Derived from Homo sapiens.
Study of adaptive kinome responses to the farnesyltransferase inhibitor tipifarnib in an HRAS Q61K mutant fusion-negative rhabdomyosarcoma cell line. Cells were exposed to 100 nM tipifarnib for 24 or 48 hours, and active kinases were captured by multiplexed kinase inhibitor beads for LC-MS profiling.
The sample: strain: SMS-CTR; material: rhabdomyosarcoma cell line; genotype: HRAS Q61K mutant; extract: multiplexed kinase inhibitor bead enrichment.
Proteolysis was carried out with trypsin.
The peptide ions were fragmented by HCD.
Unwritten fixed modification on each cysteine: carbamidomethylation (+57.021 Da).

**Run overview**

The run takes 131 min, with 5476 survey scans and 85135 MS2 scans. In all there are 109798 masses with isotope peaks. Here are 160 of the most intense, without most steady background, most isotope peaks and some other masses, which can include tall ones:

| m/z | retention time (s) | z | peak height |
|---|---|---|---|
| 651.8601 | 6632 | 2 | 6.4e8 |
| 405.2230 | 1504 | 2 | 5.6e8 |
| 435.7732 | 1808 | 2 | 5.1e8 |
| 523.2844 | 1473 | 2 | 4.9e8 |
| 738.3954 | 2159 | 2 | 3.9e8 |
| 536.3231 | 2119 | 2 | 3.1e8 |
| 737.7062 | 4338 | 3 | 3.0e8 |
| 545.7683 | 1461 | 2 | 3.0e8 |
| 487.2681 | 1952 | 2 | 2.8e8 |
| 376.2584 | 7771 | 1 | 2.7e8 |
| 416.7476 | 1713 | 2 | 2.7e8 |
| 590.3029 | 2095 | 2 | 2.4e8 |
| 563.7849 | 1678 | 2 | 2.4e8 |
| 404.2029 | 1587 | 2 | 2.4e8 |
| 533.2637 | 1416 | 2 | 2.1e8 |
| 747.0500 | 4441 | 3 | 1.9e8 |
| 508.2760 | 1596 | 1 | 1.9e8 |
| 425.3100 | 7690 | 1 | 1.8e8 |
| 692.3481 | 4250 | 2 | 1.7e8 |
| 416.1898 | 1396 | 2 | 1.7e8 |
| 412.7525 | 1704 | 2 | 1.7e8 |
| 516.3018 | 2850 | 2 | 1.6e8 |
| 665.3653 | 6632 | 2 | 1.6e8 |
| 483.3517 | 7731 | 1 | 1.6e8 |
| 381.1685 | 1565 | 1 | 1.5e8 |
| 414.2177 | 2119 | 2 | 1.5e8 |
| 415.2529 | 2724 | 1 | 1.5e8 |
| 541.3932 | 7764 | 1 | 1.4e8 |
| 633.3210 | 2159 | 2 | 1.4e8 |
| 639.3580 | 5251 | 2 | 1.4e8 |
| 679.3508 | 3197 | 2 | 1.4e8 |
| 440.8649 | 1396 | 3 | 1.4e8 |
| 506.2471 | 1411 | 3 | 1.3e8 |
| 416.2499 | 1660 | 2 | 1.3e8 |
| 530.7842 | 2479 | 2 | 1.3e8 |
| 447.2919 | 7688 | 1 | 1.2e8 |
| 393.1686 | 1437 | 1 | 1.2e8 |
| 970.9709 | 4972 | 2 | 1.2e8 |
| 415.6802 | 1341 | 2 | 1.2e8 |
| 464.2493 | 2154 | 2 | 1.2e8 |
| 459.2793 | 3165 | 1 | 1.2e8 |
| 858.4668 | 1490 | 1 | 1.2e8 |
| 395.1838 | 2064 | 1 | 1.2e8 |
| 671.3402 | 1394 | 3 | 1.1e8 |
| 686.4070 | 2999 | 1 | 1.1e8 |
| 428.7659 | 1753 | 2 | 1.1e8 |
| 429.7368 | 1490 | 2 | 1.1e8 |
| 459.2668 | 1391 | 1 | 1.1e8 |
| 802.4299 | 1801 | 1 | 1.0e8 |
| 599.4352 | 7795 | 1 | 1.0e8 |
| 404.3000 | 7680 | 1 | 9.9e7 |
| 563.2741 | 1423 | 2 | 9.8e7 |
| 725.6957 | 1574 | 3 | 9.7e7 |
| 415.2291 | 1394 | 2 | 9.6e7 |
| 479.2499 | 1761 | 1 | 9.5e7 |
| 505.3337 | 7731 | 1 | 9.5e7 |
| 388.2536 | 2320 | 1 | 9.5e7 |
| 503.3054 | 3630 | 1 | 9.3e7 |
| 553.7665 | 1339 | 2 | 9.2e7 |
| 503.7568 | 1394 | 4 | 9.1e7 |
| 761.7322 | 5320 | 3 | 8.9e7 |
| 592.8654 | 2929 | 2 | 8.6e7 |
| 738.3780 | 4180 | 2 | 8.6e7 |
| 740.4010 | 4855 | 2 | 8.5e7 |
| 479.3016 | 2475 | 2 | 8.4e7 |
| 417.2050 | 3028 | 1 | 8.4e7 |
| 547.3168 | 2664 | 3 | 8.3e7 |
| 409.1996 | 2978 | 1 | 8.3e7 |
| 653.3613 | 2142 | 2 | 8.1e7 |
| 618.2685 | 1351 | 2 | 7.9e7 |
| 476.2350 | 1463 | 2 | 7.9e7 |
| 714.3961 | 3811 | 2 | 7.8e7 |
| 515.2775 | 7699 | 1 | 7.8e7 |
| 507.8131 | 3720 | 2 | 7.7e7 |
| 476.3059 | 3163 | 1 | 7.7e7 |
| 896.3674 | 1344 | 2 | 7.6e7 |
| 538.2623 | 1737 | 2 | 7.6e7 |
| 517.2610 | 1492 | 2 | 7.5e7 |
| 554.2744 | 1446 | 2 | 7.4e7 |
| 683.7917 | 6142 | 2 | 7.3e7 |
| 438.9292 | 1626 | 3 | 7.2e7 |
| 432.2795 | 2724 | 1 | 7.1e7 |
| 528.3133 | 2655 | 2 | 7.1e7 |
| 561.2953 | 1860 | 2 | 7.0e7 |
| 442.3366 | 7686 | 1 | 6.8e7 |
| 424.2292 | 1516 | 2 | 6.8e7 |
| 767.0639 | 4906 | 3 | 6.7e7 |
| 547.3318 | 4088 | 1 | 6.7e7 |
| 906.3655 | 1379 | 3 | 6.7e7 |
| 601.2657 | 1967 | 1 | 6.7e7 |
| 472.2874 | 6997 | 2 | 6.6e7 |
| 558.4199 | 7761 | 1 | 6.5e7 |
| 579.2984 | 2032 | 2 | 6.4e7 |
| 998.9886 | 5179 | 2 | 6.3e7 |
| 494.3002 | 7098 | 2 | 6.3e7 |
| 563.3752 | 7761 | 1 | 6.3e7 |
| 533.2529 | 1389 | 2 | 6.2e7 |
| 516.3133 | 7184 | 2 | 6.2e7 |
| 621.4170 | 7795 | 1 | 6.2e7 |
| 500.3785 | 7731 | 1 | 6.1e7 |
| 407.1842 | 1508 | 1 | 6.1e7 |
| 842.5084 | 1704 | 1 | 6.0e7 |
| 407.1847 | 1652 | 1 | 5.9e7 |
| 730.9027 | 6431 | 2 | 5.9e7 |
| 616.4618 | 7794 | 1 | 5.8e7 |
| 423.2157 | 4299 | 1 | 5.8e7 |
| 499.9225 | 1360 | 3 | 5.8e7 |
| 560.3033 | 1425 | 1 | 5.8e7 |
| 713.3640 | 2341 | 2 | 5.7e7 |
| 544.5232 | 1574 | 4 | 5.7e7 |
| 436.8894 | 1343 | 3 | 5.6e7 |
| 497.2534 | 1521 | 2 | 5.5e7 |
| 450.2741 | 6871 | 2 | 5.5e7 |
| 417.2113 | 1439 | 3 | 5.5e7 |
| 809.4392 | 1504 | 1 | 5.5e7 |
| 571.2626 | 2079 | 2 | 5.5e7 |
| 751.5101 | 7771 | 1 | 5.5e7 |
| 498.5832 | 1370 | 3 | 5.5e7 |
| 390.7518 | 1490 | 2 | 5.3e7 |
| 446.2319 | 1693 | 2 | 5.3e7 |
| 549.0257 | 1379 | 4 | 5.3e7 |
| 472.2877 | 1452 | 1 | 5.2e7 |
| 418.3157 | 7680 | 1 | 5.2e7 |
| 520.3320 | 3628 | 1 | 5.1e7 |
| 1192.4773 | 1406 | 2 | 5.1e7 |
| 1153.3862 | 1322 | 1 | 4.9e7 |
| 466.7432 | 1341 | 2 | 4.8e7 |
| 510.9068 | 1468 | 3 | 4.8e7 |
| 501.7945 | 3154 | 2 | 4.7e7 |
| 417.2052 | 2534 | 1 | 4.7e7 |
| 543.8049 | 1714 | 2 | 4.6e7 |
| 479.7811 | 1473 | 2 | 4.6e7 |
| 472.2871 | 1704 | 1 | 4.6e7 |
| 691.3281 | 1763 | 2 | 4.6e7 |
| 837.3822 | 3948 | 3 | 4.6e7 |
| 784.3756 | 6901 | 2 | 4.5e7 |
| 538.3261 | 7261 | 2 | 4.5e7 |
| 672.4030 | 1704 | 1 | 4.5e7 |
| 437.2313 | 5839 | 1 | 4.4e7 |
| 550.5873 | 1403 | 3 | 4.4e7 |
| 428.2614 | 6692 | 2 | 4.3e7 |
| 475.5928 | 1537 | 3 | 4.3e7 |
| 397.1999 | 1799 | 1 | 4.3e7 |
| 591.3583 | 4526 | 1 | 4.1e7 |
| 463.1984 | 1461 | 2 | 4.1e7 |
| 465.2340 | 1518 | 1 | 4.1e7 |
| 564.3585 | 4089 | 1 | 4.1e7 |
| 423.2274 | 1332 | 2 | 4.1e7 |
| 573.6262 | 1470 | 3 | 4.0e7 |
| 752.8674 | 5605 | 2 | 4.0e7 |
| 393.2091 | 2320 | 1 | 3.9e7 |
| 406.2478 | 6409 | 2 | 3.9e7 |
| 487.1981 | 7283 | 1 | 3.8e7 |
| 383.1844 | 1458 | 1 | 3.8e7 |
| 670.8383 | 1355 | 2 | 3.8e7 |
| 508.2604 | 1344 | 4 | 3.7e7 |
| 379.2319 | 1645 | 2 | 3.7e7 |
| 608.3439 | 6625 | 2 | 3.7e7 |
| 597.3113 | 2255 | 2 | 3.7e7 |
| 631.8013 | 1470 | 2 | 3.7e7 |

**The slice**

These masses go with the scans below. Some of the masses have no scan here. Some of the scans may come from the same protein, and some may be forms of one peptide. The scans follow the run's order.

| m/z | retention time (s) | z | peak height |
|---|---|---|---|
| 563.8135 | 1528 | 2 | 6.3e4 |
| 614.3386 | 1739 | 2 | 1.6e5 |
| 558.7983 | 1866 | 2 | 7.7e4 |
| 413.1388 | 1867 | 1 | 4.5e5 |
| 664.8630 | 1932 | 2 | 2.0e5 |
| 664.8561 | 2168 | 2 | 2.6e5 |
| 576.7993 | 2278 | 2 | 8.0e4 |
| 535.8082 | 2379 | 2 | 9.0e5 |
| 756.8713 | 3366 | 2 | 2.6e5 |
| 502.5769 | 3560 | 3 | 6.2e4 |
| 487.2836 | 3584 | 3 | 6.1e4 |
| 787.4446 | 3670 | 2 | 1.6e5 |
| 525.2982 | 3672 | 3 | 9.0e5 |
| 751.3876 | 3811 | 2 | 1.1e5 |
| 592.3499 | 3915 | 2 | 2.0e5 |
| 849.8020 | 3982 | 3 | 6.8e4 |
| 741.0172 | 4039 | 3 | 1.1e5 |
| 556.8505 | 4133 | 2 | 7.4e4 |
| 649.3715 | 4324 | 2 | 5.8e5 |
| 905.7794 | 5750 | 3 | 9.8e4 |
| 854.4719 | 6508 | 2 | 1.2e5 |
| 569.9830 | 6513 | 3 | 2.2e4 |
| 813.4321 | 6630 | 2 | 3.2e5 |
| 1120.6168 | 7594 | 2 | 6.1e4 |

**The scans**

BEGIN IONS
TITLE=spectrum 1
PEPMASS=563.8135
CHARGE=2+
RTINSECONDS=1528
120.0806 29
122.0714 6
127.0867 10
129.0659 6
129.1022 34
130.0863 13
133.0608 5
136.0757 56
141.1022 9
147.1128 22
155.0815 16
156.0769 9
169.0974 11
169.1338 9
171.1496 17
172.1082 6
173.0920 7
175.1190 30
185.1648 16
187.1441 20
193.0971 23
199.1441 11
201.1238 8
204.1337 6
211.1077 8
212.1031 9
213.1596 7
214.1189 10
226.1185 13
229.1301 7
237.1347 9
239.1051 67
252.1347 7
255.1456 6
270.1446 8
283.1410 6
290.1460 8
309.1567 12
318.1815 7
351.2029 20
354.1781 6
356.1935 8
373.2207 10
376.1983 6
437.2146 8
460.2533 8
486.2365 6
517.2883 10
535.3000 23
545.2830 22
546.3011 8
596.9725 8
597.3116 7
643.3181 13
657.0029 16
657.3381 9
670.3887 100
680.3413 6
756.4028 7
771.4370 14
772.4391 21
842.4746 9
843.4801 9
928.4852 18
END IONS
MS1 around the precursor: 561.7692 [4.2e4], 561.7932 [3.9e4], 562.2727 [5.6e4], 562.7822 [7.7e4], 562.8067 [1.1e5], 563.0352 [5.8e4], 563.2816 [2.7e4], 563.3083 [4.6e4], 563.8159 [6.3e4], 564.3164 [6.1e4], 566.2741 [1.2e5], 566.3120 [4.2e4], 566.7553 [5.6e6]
Call: VVATLGQGPER
Probability: 0.70
Not ruled out: none
Protein: Glycogen synthase kinase-3 alpha (GSK3A, P49840), if the peptide is right
Peak assignments:
mz,ion
171.1496,a2+
175.1190,y1+
199.1441,b2+
643.3181,y6+
756.4028,y7+
928.4852,y9+

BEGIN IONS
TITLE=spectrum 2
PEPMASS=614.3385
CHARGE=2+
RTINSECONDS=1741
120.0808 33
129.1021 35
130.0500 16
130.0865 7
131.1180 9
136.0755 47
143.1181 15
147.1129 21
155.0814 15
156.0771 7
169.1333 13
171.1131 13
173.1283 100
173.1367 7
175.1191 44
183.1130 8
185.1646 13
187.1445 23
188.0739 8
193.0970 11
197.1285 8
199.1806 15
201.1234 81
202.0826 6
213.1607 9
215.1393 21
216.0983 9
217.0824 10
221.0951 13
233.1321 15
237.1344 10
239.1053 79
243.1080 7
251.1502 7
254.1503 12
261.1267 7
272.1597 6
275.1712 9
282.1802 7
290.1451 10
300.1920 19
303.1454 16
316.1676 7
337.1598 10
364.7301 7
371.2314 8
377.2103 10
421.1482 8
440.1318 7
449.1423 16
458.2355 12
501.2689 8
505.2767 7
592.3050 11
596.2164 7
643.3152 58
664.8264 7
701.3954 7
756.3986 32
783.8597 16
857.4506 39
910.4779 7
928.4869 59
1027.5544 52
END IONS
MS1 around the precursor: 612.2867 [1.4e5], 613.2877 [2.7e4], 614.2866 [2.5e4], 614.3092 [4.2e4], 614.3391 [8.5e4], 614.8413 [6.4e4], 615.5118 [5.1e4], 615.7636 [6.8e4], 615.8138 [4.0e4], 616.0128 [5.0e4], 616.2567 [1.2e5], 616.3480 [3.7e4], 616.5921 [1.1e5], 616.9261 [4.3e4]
Call: TVVATLGQGPER
Probability: 0.99
Not ruled out: none
Protein: Glycogen synthase kinase-3 alpha (GSK3A, P49840)
Peak assignments:
mz,ion
143.1181,VA-CO internal
155.0814,GP internal
171.1131,VA internal
173.1283,a2+
175.1191,y1+
183.1130,b2-H2O+
187.1445,TL-CO internal
197.1285,TL-H2O internal
201.1234,b2+
215.1393,TL internal
243.1080,GQG internal
254.1503,VAT-H2O internal
272.1597,VAT internal
282.1802,b3-H2O+
300.1920,b3+
371.2314,b4+
458.2355,y4+
505.2767,y10-H2O++
643.3152,y6+
756.3986,y7+
857.4506,y8+
910.4779,y9-H2O+
928.4869,y9+
1027.5544,y10+

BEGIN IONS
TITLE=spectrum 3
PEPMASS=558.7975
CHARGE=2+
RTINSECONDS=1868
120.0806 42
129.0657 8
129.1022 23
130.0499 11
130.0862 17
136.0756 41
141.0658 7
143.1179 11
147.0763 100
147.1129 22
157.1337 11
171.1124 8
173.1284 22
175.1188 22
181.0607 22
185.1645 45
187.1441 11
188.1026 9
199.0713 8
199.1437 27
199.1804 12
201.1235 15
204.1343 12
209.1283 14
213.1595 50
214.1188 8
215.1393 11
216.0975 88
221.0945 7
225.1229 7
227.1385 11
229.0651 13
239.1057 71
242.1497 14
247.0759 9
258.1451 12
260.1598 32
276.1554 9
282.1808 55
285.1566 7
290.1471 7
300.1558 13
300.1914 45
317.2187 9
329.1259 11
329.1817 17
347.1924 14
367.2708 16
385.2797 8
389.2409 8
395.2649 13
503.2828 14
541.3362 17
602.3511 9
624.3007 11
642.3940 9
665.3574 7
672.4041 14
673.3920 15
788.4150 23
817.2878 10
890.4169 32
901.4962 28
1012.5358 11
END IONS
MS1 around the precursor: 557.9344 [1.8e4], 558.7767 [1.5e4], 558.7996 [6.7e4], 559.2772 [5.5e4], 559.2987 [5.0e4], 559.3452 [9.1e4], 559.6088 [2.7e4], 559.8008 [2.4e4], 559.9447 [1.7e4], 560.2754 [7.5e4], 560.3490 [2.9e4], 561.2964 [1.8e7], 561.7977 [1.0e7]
Call: SQLDAVNLEK
Probability: 0.99
Not ruled out: none
Protein: Serine/threonine-protein kinase SIK2 (SIK2, Q9H0K1)
Peak assignments:
mz,ion
129.1022,y1-H2O+
130.0862,y1-NH3+
147.1129,y1+
188.1026,a2+
199.0713,b2-NH3+
216.0975,b2+
258.1451,y2-H2O+
276.1554,y2+
285.1566,AVN internal
300.1558,LDA internal
329.1817,b3+
389.2409,y3+
503.2828,y4+
602.3511,y5+
673.3920,y6+
788.4150,y7+
901.4962,y8+
1012.5358,y9-NH3+

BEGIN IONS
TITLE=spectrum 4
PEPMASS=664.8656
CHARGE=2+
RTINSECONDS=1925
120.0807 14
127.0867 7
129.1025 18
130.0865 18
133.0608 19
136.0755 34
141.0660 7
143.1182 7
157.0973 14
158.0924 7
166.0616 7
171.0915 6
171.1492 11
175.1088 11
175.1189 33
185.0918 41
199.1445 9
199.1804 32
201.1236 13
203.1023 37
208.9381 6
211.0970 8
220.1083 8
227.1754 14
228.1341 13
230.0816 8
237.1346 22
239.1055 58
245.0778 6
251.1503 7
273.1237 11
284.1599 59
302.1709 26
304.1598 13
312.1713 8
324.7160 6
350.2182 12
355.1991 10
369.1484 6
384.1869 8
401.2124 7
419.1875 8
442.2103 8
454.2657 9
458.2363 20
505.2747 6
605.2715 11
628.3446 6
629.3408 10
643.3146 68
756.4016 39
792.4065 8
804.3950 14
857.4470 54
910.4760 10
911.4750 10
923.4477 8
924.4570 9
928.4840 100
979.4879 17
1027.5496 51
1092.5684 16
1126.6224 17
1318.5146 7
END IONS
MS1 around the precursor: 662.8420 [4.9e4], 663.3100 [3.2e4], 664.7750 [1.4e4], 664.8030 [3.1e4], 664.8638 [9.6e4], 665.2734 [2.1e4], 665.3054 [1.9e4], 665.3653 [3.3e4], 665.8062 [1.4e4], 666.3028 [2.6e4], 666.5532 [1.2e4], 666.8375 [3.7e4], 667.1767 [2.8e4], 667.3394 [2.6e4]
Relative to scan 2, the neutral mass is about 101.05 Da heavier. Recurring here: scan 2's y1+, y4+, y6+, y7+, y8+, y9+ and y10+. Moved by the same mass: that scan's b2+ to 302.1709 (b3+ here).
Call: TTVVATLGQGPER
Probability: 0.90
Not ruled out: none
Protein: Glycogen synthase kinase-3 alpha (GSK3A, P49840)
Peak assignments:
mz,ion
158.0924,y1-NH3+
171.1492,VV-CO internal
175.1088,a2+
175.1189,y1+
185.0918,b2-H2O+
199.1445,VV internal
201.1236,TV internal
203.1023,b2+
284.1599,b3-H2O+
302.1709,b3+
304.1598,y2+
384.1869,y3-NH3+
401.2124,y3+
454.2657,b5-H2O+
458.2363,y4+
505.2747,y10-H2O++
643.3146,y6+
756.4016,y7+
857.4470,y8+
910.4760,y9-H2O+
911.4750,b10-NH3+
928.4840,y9+
1027.5496,y10+
1126.6224,y11+

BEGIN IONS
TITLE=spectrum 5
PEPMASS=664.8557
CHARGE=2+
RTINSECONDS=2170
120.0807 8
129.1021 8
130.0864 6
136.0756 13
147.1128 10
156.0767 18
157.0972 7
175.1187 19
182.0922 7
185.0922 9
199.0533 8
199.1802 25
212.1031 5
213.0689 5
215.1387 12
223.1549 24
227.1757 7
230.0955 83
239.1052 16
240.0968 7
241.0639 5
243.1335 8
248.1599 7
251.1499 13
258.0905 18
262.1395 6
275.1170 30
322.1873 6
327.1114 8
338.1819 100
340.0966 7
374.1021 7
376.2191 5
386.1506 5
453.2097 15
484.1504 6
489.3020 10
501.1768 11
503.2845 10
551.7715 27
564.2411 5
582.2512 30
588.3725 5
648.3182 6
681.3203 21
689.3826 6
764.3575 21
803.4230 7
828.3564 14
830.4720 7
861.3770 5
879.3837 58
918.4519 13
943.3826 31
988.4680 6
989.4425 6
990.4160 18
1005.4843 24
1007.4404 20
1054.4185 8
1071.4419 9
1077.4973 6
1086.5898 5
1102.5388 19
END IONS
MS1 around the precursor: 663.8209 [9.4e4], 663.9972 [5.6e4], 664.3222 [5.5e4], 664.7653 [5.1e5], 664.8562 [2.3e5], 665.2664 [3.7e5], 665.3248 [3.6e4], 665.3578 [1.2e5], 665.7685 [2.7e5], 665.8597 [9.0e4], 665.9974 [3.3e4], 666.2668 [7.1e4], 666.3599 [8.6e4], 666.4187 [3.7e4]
Call: LLPSDNSVIQDK
Probability: 0.99
Not ruled out: none
Protein: Importin-11 (IPO11, Q9UI26)
Peak assignments:
mz,ion
129.1021,y1-H2O+
130.0864,y1-NH3+
147.1128,y1+
199.1802,a2+
227.1757,b2+
262.1395,y2+
503.2845,y4+
551.7715,y10++
689.3826,y6+
803.4230,y7+
918.4519,y8+
1005.4843,y9+
1102.5388,y10+

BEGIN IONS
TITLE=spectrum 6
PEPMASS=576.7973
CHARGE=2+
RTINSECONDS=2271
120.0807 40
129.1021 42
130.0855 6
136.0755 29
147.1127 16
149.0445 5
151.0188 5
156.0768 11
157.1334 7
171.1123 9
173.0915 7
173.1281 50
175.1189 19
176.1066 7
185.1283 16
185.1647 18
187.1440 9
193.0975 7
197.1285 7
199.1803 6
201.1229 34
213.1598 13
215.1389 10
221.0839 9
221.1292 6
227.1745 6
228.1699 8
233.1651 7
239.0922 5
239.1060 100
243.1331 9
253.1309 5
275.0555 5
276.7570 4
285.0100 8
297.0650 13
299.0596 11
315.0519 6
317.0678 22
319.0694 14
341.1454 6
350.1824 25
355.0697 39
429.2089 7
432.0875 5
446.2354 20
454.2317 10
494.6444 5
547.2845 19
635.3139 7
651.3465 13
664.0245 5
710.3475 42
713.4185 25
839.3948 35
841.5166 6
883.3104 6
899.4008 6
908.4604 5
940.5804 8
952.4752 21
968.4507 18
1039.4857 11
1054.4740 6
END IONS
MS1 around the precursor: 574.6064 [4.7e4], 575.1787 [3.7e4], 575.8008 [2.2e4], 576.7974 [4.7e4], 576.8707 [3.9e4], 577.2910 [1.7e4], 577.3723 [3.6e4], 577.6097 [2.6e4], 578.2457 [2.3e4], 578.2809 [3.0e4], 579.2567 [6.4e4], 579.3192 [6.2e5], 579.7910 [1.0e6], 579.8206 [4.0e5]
Call: SLLEYTPSSR
Probability: 0.99
Not ruled out: none
Protein: Glycogen synthase kinase-3 alpha (GSK3A, P49840)
Peak assignments:
mz,ion
136.0755,imm. Y
173.1281,a2+
175.1189,y1+
201.1229,b2+
429.2089,y4-NH3+
446.2354,y4+
547.2845,y5+
710.3475,y6+
839.3948,y7+
952.4752,y8+

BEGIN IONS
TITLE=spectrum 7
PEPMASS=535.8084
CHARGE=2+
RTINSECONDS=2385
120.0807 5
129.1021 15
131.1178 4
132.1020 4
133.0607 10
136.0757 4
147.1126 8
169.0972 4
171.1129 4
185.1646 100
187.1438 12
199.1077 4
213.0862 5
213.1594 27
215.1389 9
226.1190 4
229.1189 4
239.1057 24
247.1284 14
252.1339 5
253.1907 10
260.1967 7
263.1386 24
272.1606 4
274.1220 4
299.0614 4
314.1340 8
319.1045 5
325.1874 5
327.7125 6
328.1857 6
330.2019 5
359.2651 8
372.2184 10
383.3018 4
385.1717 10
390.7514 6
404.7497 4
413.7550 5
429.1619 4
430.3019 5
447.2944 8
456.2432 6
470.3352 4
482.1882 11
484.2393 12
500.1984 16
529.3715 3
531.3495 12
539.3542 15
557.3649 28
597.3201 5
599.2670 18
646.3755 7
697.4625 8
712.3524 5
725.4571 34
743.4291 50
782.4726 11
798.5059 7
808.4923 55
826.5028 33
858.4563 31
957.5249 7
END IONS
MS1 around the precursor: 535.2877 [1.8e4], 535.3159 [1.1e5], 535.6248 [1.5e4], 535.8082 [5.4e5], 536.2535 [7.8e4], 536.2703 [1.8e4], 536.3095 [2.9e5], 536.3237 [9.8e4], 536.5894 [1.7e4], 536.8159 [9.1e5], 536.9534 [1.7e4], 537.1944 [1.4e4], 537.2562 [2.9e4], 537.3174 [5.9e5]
Call: LVDPDTAVLK
Probability: 0.99
Not ruled out: none
Protein: Glycogen synthase kinase-3 alpha (GSK3A, P49840)
Peak assignments:
mz,ion
129.1021,y1-H2O+
147.1126,y1+
185.1646,a2+
213.1594,b2+
260.1967,y2+
272.1606,TAV internal
314.1340,PDT internal
328.1857,b3+
359.2651,y3+
372.2184,y7++
385.1717,PDTA internal
429.1619,DPDT internal
430.3019,y4+
484.2393,PDTAV internal
531.3495,y5+
597.3201,PDTAVL internal
646.3755,y6+
712.3524,b7+
743.4291,y7+
858.4563,y8+
957.5249,y9+

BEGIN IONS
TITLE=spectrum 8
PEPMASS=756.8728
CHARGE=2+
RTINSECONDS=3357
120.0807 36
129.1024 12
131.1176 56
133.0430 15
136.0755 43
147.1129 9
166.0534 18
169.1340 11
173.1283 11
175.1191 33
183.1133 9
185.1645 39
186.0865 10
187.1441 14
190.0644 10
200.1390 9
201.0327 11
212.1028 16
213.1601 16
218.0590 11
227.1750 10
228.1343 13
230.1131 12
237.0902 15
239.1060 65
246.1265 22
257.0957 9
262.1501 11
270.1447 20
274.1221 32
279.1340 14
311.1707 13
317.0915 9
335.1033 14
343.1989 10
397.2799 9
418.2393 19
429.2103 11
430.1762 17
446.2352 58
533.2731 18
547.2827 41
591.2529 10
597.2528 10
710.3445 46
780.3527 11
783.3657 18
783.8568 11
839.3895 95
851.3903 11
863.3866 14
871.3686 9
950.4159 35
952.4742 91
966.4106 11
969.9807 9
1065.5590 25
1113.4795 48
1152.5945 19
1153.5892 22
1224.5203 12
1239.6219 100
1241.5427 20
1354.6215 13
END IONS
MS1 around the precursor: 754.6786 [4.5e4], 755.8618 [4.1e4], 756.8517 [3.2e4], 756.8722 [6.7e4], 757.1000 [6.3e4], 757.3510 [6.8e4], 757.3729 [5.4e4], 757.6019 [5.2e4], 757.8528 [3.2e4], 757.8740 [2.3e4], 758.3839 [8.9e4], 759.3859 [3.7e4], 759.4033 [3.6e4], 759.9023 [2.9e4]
Compared with scan 6, this peptide measures about 360.15 Da heavier. The peaks in common include scan 6's y1+, y4+, y5+, y6+, y7+ and y8+.
Call: LCSSLLEYTPSSR
Probability: 0.99
Not ruled out: none
Protein: Glycogen synthase kinase-3 alpha (GSK3A, P49840)
Peak assignments:
mz,ion
133.0430,imm. C(cam)
136.0755,imm. Y
175.1191,y1+
227.1750,LL internal
246.1265,a2+
262.1501,y2+
274.1221,b2+
317.0915,CSS-H2O internal
335.1033,CSS internal
429.2103,y4-NH3+
430.1762,b4-H2O+
446.2352,y4+
547.2827,y5+
710.3445,y6+
839.3895,y7+
952.4742,y8+
1065.5590,y9+
1152.5945,y10+
1153.5892,y10+ isotope
1239.6219,y11+

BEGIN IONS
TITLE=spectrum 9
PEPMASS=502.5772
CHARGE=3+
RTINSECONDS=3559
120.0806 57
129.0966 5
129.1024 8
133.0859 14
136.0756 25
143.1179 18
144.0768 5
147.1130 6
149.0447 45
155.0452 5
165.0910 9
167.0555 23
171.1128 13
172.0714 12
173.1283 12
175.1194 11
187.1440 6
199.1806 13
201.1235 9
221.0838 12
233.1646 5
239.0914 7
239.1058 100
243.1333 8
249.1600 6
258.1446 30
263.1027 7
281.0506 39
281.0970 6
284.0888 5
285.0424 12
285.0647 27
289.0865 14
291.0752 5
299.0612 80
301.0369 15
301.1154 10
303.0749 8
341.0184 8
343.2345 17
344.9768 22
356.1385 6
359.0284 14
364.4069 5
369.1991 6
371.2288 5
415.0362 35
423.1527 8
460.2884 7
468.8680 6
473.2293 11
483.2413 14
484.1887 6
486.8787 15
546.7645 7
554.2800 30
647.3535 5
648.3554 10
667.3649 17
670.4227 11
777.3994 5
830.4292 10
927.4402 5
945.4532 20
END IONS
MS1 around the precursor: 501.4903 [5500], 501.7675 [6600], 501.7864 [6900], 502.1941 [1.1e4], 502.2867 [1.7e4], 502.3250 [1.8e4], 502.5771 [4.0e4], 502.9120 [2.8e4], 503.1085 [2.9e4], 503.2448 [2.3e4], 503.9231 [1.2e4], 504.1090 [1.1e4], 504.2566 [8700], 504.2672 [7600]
Call: NGEIFDYLANHGR
Probability: 0.99
Not ruled out: none
Protein: Serine/threonine-protein kinase SIK2 (SIK2, Q9H0K1)
Peak assignments:
mz,ion
120.0806,imm. F
136.0756,imm. Y
144.0768,a2+
155.0452,b2-NH3+
172.0714,b2+
175.1194,y1+
284.0888,b3-NH3+
301.1154,b3+
369.1991,y3+
473.2293,y8++
483.2413,y4+
546.7645,y9++
554.2800,y5+
667.3649,y6+
830.4292,y7+
927.4402,y8-H2O+
945.4532,y8+

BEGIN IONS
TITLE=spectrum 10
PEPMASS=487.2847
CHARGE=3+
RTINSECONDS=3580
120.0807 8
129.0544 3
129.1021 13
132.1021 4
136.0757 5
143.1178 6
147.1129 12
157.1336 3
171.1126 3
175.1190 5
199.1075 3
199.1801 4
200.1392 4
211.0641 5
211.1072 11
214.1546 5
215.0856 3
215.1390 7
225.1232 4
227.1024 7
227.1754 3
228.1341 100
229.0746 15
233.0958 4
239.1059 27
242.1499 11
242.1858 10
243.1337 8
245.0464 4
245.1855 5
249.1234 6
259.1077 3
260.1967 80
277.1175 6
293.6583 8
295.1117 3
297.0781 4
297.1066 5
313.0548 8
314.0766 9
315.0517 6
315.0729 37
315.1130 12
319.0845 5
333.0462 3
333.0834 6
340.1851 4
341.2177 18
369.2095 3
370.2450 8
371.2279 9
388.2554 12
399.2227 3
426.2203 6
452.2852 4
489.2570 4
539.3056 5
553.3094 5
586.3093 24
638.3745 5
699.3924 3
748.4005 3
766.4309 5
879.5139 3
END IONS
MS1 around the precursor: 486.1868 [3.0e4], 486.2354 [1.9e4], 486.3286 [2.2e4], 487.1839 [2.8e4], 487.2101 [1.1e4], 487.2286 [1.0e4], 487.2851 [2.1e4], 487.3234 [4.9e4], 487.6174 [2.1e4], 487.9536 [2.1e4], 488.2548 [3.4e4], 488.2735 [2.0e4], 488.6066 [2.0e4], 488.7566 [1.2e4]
Call: QLLPELQVIHNR
Probability: 0.90
Not ruled out: none
Protein: Importin-11 (IPO11, Q9UI26)
Peak assignments:
mz,ion
175.1190,y1+
214.1546,a2+
225.1232,b2-NH3+
242.1499,b2+
369.2095,y9+++
426.2203,y3+
452.2852,b4+
539.3056,y4+
553.3094,y9++
638.3745,y5+
766.4309,y6+
879.5139,y7+

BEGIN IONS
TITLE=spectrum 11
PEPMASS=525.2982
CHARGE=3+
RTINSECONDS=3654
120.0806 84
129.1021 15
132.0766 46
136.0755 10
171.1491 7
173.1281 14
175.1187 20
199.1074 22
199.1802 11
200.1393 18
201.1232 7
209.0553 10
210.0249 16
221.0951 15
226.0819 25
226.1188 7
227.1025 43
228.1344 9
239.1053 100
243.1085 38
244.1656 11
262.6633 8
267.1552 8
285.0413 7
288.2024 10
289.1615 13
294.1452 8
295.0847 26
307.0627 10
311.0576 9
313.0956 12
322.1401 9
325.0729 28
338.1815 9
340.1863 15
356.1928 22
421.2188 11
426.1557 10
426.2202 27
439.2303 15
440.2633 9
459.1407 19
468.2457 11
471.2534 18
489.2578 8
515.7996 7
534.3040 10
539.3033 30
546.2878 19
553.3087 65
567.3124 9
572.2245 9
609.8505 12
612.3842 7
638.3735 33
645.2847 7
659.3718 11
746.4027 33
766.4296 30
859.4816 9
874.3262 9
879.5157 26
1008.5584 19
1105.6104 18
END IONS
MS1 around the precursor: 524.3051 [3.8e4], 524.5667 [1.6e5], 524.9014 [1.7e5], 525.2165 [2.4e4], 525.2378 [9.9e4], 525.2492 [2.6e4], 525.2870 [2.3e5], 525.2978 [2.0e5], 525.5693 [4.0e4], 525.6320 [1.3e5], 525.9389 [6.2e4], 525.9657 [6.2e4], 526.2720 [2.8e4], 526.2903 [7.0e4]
Relative to scan 10, the neutral mass is about 114.04 Da heavier. The peaks in common include that scan's y1+, y3+, y4+, y5+, y6+, y7+ and y9++. Shifted by that mass: scan 10's b2+ to 356.1928 (b3+ here).
Call: NQLLPELQVIHNR
Probability: 0.99
Not ruled out: none
Protein: Importin-11 (IPO11, Q9UI26)
Peak assignments:
mz,ion
175.1187,y1+
226.0819,b2-NH3+
243.1085,b2+
289.1615,y2+
338.1815,b3-H2O+
340.1863,LPE internal
356.1928,b3+
426.2202,y3+
440.2633,y7++
468.2457,PELQ internal
539.3033,y4+
553.3087,y9++
567.3124,PELQV internal
609.8505,y10++
638.3735,y5+
766.4296,y6+
879.5157,y7+
1008.5584,y8+
1105.6104,y9+

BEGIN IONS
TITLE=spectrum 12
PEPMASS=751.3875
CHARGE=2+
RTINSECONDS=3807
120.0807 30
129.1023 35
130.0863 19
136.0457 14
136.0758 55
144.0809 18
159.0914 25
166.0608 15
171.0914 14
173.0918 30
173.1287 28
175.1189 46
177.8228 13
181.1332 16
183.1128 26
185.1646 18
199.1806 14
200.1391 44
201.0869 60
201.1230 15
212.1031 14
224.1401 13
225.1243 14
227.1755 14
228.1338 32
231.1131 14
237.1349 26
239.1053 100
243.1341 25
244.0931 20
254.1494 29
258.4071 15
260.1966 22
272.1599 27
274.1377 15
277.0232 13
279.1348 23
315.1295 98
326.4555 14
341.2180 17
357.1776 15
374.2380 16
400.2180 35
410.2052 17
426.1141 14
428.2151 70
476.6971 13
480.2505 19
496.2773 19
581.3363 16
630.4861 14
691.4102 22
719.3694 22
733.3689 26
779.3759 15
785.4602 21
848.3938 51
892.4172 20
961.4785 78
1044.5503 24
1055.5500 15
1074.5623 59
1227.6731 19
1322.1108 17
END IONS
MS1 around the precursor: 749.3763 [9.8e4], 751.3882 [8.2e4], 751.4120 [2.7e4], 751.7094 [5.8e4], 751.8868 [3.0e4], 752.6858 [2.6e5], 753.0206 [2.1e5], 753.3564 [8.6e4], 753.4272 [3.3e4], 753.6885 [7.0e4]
Call: AENLLLDNNMNIK
Probability: 0.99
Not ruled out: none
Protein: Serine/threonine-protein kinase SIK2 (SIK2, Q9H0K1)
Peak assignments:
mz,ion
129.1023,y1-H2O+
130.0863,y1-NH3+
173.0918,a2+
201.0869,b2+
260.1966,y2+
315.1295,b3+
341.2180,NLL internal
357.1776,ENL internal
374.2380,y3+
400.2180,a4+
410.2052,b4-H2O+
428.2151,b4+
733.3689,y6+
848.3938,y7+
961.4785,y8+
1074.5623,y9+

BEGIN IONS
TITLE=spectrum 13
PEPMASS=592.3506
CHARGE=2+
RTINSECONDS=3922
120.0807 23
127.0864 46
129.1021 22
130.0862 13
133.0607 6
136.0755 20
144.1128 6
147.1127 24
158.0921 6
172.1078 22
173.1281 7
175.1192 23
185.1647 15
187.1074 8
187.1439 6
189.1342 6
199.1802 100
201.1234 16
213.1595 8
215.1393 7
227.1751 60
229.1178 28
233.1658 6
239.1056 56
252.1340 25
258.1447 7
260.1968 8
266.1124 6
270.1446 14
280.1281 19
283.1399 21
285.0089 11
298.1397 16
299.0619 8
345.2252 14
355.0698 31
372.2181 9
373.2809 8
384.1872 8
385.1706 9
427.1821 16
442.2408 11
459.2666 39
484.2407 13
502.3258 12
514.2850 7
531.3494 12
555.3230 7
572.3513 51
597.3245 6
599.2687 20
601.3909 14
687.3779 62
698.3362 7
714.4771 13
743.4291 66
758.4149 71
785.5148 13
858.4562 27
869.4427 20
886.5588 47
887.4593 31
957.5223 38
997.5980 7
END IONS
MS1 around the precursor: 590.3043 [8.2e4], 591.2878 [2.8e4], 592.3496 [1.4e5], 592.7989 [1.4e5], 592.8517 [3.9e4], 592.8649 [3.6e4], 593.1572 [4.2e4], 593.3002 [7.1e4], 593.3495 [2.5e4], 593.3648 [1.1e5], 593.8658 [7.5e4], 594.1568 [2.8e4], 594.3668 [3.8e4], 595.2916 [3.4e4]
Compared with scan 7, the neutral mass is about 113.08 Da heavier. The peaks in common include scan 7's y1+, y2+, y5+, y7+, y7++, y8+ and y9+.
Call: LLVDPDTAVLK
Probability: 0.99
Not ruled out: none
Protein: Glycogen synthase kinase-3 alpha (GSK3A, P49840)
Peak assignments:
mz,ion
129.1021,y1-H2O+
130.0862,y1-NH3+
147.1127,y1+
199.1802,a2+
227.1751,b2+
260.1968,y2+
372.2181,y7++
385.1706,PDTA internal
427.1821,VDPD internal
484.2407,PDTAV internal
531.3494,y5+
597.3245,PDTAVL internal
743.4291,y7+
858.4562,y8+
957.5223,y9+

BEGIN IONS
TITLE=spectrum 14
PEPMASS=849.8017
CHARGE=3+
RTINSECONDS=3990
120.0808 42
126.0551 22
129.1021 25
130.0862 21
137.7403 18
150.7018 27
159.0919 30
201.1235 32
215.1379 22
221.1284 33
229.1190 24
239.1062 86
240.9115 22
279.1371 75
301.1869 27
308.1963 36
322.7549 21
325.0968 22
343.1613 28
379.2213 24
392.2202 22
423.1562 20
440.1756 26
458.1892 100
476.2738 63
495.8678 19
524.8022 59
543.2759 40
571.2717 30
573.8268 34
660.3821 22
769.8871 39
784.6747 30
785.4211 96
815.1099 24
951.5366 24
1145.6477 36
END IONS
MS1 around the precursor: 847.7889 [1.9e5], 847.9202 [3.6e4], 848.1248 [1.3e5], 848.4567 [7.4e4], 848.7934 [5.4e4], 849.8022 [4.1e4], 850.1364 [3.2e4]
Call: AAPPLPTQLQQQQPPPPPPPPPPR picked at isotope +1
Probability: 0.60
Not ruled out: none
Protein: Serine/threonine-protein kinase SIK2 (SIK2, Q9H0K1), if the peptide is right
Peak assignments:
mz,ion
379.2213,y7++
476.2738,y9++
524.8022,y10++
660.3821,y6+
951.5366,y9+

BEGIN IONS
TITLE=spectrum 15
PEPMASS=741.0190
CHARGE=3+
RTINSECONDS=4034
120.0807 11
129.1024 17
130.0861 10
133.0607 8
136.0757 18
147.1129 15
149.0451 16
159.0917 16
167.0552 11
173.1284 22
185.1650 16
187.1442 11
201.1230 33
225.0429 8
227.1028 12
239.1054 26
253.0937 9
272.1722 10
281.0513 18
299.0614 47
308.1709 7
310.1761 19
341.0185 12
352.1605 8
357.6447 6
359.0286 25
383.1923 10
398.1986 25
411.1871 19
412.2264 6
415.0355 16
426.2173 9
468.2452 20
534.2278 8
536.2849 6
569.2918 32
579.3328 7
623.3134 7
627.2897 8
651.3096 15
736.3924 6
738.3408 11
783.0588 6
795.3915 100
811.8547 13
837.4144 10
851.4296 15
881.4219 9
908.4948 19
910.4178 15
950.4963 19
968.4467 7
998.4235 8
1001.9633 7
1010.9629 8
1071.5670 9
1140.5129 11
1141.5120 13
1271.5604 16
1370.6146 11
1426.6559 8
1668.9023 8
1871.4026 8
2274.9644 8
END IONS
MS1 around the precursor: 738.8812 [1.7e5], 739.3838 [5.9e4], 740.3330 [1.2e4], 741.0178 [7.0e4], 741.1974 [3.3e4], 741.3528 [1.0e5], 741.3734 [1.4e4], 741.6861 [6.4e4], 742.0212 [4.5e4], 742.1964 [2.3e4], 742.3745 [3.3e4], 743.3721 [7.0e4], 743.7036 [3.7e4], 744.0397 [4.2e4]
Call: ISVEGLHDVMTEDPETGTYK
Probability: 0.99
Not ruled out: none
Protein: Importin-11 (IPO11, Q9UI26)
Peak assignments:
mz,ion
129.1024,y1-H2O+
130.0861,y1-NH3+
136.0757,imm. Y
147.1129,y1+
173.1284,a2+
201.1230,b2+
227.1028,PE internal
253.0937,HD internal
308.1709,GLH internal
310.1761,y2+
352.1605,HDV internal
398.1986,y7++
426.2173,b8++
468.2452,y4+
569.2918,y5+
736.3924,b7+
795.3915,y7+
811.8547,y14++
851.4296,b8+
910.4178,y8+
950.4963,b9+
1001.9633,y18-H2O++
1010.9629,y18++
1140.5129,y10+
1141.5120,y10+ isotope
1271.5604,y11+
1370.6146,y12+
1426.6559,b13+

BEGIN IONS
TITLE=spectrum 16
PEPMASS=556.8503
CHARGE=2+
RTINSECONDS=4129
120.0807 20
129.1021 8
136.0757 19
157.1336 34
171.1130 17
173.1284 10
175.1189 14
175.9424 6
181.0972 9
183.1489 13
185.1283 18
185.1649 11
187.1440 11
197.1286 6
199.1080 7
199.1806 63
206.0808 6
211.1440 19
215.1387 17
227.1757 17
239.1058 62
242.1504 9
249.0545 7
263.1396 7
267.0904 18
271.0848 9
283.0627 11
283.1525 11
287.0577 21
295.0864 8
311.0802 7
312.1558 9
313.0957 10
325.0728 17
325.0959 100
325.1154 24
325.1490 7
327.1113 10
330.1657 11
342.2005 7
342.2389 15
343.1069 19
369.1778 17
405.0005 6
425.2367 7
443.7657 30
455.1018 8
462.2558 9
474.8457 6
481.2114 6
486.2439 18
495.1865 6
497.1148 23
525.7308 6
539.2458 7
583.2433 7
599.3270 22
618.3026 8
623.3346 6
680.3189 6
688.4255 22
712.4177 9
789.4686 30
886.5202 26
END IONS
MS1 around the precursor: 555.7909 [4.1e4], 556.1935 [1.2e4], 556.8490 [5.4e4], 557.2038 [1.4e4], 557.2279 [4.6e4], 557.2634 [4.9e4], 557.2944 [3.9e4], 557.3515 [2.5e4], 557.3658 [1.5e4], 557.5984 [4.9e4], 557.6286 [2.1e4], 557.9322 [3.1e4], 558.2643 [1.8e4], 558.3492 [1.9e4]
Call: LIPTLIESVK
Probability: 0.65
Not ruled out: none
Protein: Importin-11 (IPO11, Q9UI26), if the peptide is right
Peak assignments:
mz,ion
129.1021,y1-H2O+
199.1806,a2+
227.1757,b2+
443.7657,y8++
462.2558,y4+
688.4255,y6+
789.4686,y7+
886.5202,y8+

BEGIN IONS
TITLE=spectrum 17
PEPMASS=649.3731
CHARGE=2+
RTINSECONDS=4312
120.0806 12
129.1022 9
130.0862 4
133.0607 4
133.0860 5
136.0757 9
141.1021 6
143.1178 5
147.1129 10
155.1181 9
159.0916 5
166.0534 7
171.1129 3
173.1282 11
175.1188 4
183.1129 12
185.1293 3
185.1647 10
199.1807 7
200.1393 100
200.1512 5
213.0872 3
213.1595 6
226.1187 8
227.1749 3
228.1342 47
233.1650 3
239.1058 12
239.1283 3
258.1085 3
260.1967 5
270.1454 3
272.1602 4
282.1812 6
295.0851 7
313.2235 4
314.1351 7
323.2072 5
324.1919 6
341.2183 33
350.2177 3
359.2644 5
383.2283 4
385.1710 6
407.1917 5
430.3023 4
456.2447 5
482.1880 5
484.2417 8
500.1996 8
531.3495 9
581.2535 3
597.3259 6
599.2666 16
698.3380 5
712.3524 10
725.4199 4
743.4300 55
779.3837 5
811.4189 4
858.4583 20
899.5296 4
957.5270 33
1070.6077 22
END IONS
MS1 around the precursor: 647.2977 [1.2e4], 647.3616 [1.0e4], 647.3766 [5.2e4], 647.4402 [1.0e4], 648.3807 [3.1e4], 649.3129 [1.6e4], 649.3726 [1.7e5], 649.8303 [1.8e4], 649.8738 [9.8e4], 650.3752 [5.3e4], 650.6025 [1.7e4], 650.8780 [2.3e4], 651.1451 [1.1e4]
Compared with scan 13, the neutral mass is about 114.05 Da heavier. Recurring here: scan 13's y1+, y2+, y5+, y7+, y8+ and y9+. Moved by the same mass: that scan's b2+ to 341.2183 (b3+ here).
Call: NLLVDPDTAVLK
Probability: 0.99
Not ruled out: none
Protein: Glycogen synthase kinase-3 alpha (GSK3A, P49840)
Peak assignments:
mz,ion
129.1022,y1-H2O+
130.0862,y1-NH3+
143.1178,AV-CO internal
147.1129,y1+
171.1129,AV internal
185.1647,LV-CO internal
199.1807,LL-CO internal
200.1393,a2+
213.0872,DP internal
213.1595,LV internal
227.1749,LL internal
228.1342,b2+
260.1967,y2+
272.1602,TAV internal
313.2235,a3+
314.1351,PDT internal
323.2072,b3-H2O+
324.1919,b3-NH3+
341.2183,b3+
359.2644,y3+
385.1710,PDTA internal
430.3023,y4+
484.2417,PDTAV internal
531.3495,y5+
597.3259,PDTAVL internal
725.4199,y7-H2O+
743.4300,y7+
858.4583,y8+
957.5270,y9+
1070.6077,y10+

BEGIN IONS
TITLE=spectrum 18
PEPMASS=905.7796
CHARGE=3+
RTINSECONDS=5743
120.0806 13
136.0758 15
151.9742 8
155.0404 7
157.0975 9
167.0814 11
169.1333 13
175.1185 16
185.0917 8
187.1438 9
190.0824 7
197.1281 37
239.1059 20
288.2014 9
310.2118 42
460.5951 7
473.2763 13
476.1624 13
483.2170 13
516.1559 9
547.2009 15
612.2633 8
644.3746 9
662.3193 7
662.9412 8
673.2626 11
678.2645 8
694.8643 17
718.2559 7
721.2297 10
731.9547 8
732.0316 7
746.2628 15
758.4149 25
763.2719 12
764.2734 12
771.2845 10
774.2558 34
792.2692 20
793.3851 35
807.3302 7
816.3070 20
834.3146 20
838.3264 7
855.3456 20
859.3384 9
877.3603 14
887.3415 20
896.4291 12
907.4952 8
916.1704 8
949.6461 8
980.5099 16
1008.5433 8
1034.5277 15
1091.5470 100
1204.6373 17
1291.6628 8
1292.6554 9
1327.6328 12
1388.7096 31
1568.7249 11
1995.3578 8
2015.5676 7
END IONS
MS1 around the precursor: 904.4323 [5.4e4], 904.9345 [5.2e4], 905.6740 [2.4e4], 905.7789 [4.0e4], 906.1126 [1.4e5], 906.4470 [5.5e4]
Call: PVLYPQEQENEPSIGEFNEQVLR
Probability: 0.99
Not ruled out: none
Protein: Serine/threonine-protein kinase SIK2 (SIK2, Q9H0K1)
Peak assignments:
mz,ion
120.0806,imm. F
136.0758,imm. Y
157.0975,PS-CO internal
167.0814,PS-H2O internal
169.1333,a2+
175.1185,y1+
185.0917,PS internal
197.1281,b2+
288.2014,y2+
310.2118,b3+
473.2763,b4+
483.2170,PQEQ internal
612.2633,PQEQE internal
644.3746,y5+
694.8643,y12++
758.4149,y6+
1034.5277,y8+
1091.5470,y9+
1204.6373,y10+
1291.6628,y11+
1292.6554,y11+ isotope
1388.7096,y12+

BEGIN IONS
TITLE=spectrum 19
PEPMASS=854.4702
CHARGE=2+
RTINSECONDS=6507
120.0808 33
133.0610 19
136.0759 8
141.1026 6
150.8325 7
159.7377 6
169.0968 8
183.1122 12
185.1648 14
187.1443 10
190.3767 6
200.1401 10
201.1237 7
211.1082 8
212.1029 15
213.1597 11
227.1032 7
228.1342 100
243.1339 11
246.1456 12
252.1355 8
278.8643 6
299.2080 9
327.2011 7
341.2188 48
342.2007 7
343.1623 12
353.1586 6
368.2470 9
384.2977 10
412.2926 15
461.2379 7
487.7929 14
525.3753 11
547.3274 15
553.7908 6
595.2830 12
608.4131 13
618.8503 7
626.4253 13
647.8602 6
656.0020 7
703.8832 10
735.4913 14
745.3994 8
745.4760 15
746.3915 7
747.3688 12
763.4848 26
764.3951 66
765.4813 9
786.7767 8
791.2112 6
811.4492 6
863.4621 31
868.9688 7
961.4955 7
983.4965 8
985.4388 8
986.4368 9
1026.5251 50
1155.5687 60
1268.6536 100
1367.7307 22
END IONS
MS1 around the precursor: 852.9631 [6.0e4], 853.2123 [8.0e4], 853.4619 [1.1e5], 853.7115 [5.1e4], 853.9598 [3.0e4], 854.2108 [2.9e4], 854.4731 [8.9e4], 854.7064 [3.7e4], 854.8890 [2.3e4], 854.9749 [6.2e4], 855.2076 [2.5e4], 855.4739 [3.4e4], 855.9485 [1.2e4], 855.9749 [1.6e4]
Call: LNLVLEYVPETVYR
Probability: 0.99
Not ruled out: none
Protein: Glycogen synthase kinase-3 alpha (GSK3A, P49840)
Peak assignments:
mz,ion
136.0759,imm. Y
183.1122,TV-H2O internal
185.1648,LV-CO internal
200.1401,a2+
201.1237,TV internal
211.1082,b2-NH3+
213.1597,LV internal
227.1032,PE internal
228.1342,b2+
243.1339,LE internal
327.2011,NLV internal
341.2188,b3+
342.2007,VLE internal
747.3688,y6-NH3+
764.3951,y6+
863.4621,y7+
1026.5251,y8+
1155.5687,y9+
1268.6536,y10+
1367.7307,y11+

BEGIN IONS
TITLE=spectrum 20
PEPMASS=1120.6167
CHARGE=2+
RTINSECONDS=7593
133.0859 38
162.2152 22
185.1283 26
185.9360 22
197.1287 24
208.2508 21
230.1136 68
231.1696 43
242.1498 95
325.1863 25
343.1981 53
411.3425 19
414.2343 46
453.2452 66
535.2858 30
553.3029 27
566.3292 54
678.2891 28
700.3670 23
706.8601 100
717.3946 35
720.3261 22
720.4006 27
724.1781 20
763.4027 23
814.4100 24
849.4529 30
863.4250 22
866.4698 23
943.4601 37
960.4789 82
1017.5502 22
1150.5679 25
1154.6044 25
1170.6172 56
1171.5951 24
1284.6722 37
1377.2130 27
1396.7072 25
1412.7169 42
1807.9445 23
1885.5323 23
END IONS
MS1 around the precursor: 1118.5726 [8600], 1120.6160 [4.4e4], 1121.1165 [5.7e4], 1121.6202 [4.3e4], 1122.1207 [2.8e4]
Call: AGLITNFNEPINQIATQIAVL
Probability: 0.85
Not ruled out: none
Protein: Importin-11 (IPO11, Q9UI26)
Peak assignments:
mz,ion
231.1696,y2+
242.1498,b3+
325.1863,PIN internal
343.1981,TQI internal
414.2343,QIAT internal
453.2452,PINQ internal
553.3029,b6-NH3+
566.3292,PINQI internal
700.3670,b7-NH3+
717.3946,b7+
814.4100,b8-NH3+
943.4601,b9-NH3+
960.4789,b9+
1170.6172,b11+
1412.7169,b13+
1807.9445,b17-H2O+

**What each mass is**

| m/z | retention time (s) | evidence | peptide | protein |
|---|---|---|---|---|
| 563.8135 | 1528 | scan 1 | VVATLGQGPER (uncertain) | GSK3A, if the peptide is right |
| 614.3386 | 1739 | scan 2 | TVVATLGQGPER | GSK3A |
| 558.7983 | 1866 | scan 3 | SQLDAVNLEK | SIK2 |
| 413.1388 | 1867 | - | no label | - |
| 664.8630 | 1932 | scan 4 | TTVVATLGQGPER | GSK3A |
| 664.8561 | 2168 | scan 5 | LLPSDNSVIQDK | IPO11 |
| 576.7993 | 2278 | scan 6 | SLLEYTPSSR | GSK3A |
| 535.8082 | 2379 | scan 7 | LVDPDTAVLK | GSK3A |
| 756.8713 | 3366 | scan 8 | LCSSLLEYTPSSR | GSK3A |
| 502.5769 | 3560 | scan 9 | NGEIFDYLANHGR | SIK2 |
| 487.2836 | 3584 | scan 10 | QLLPELQVIHNR | IPO11 |
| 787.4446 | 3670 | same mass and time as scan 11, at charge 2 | NQLLPELQVIHNR | IPO11 |
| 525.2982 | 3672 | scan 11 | NQLLPELQVIHNR | IPO11 |
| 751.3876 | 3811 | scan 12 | AENLLLDNNMNIK | SIK2 |
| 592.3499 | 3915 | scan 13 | LLVDPDTAVLK | GSK3A |
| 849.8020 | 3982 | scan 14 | AAPPLPTQLQQQQPPPPPPPPPPR picked at isotope +1 (uncertain) | SIK2, if the peptide is right |
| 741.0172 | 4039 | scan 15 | ISVEGLHDVMTEDPETGTYK | IPO11 |
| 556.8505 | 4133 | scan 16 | LIPTLIESVK (uncertain) | IPO11, if the peptide is right |
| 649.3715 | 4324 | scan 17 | NLLVDPDTAVLK | GSK3A |
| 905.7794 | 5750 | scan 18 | PVLYPQEQENEPSIGEFNEQVLR | SIK2 |
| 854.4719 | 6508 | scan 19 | LNLVLEYVPETVYR | GSK3A |
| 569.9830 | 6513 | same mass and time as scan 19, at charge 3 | LNLVLEYVPETVYR | GSK3A |
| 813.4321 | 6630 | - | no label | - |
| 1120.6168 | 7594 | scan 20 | AGLITNFNEPINQIATQIAVL | IPO11 |

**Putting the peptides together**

- Scans 2, 4, 6, 7, 8, 13, 17 and 19: 8 peptides of Glycogen synthase kinase-3 alpha (GSK3A, P49840). These scans cover residues 101-113, 191-204, 249-260 and 379-391 of its 483 residues. Scan 1 may belong here too.
- Scans 3, 9, 12 and 18: 4 peptides of Serine/threonine-protein kinase SIK2 (SIK2, Q9H0K1). These scans cover residues 54-63, 101-113, 145-157 and 280-302 of its 926 residues. Scan 14 may belong here too.
- Scans 5, 10, 11, 15 and 20: 5 peptides of Importin-11 (IPO11, Q9UI26). These scans cover residues 92-112, 476-488, 855-866 and 873-892 of its 975 residues. Scan 16 may belong here too.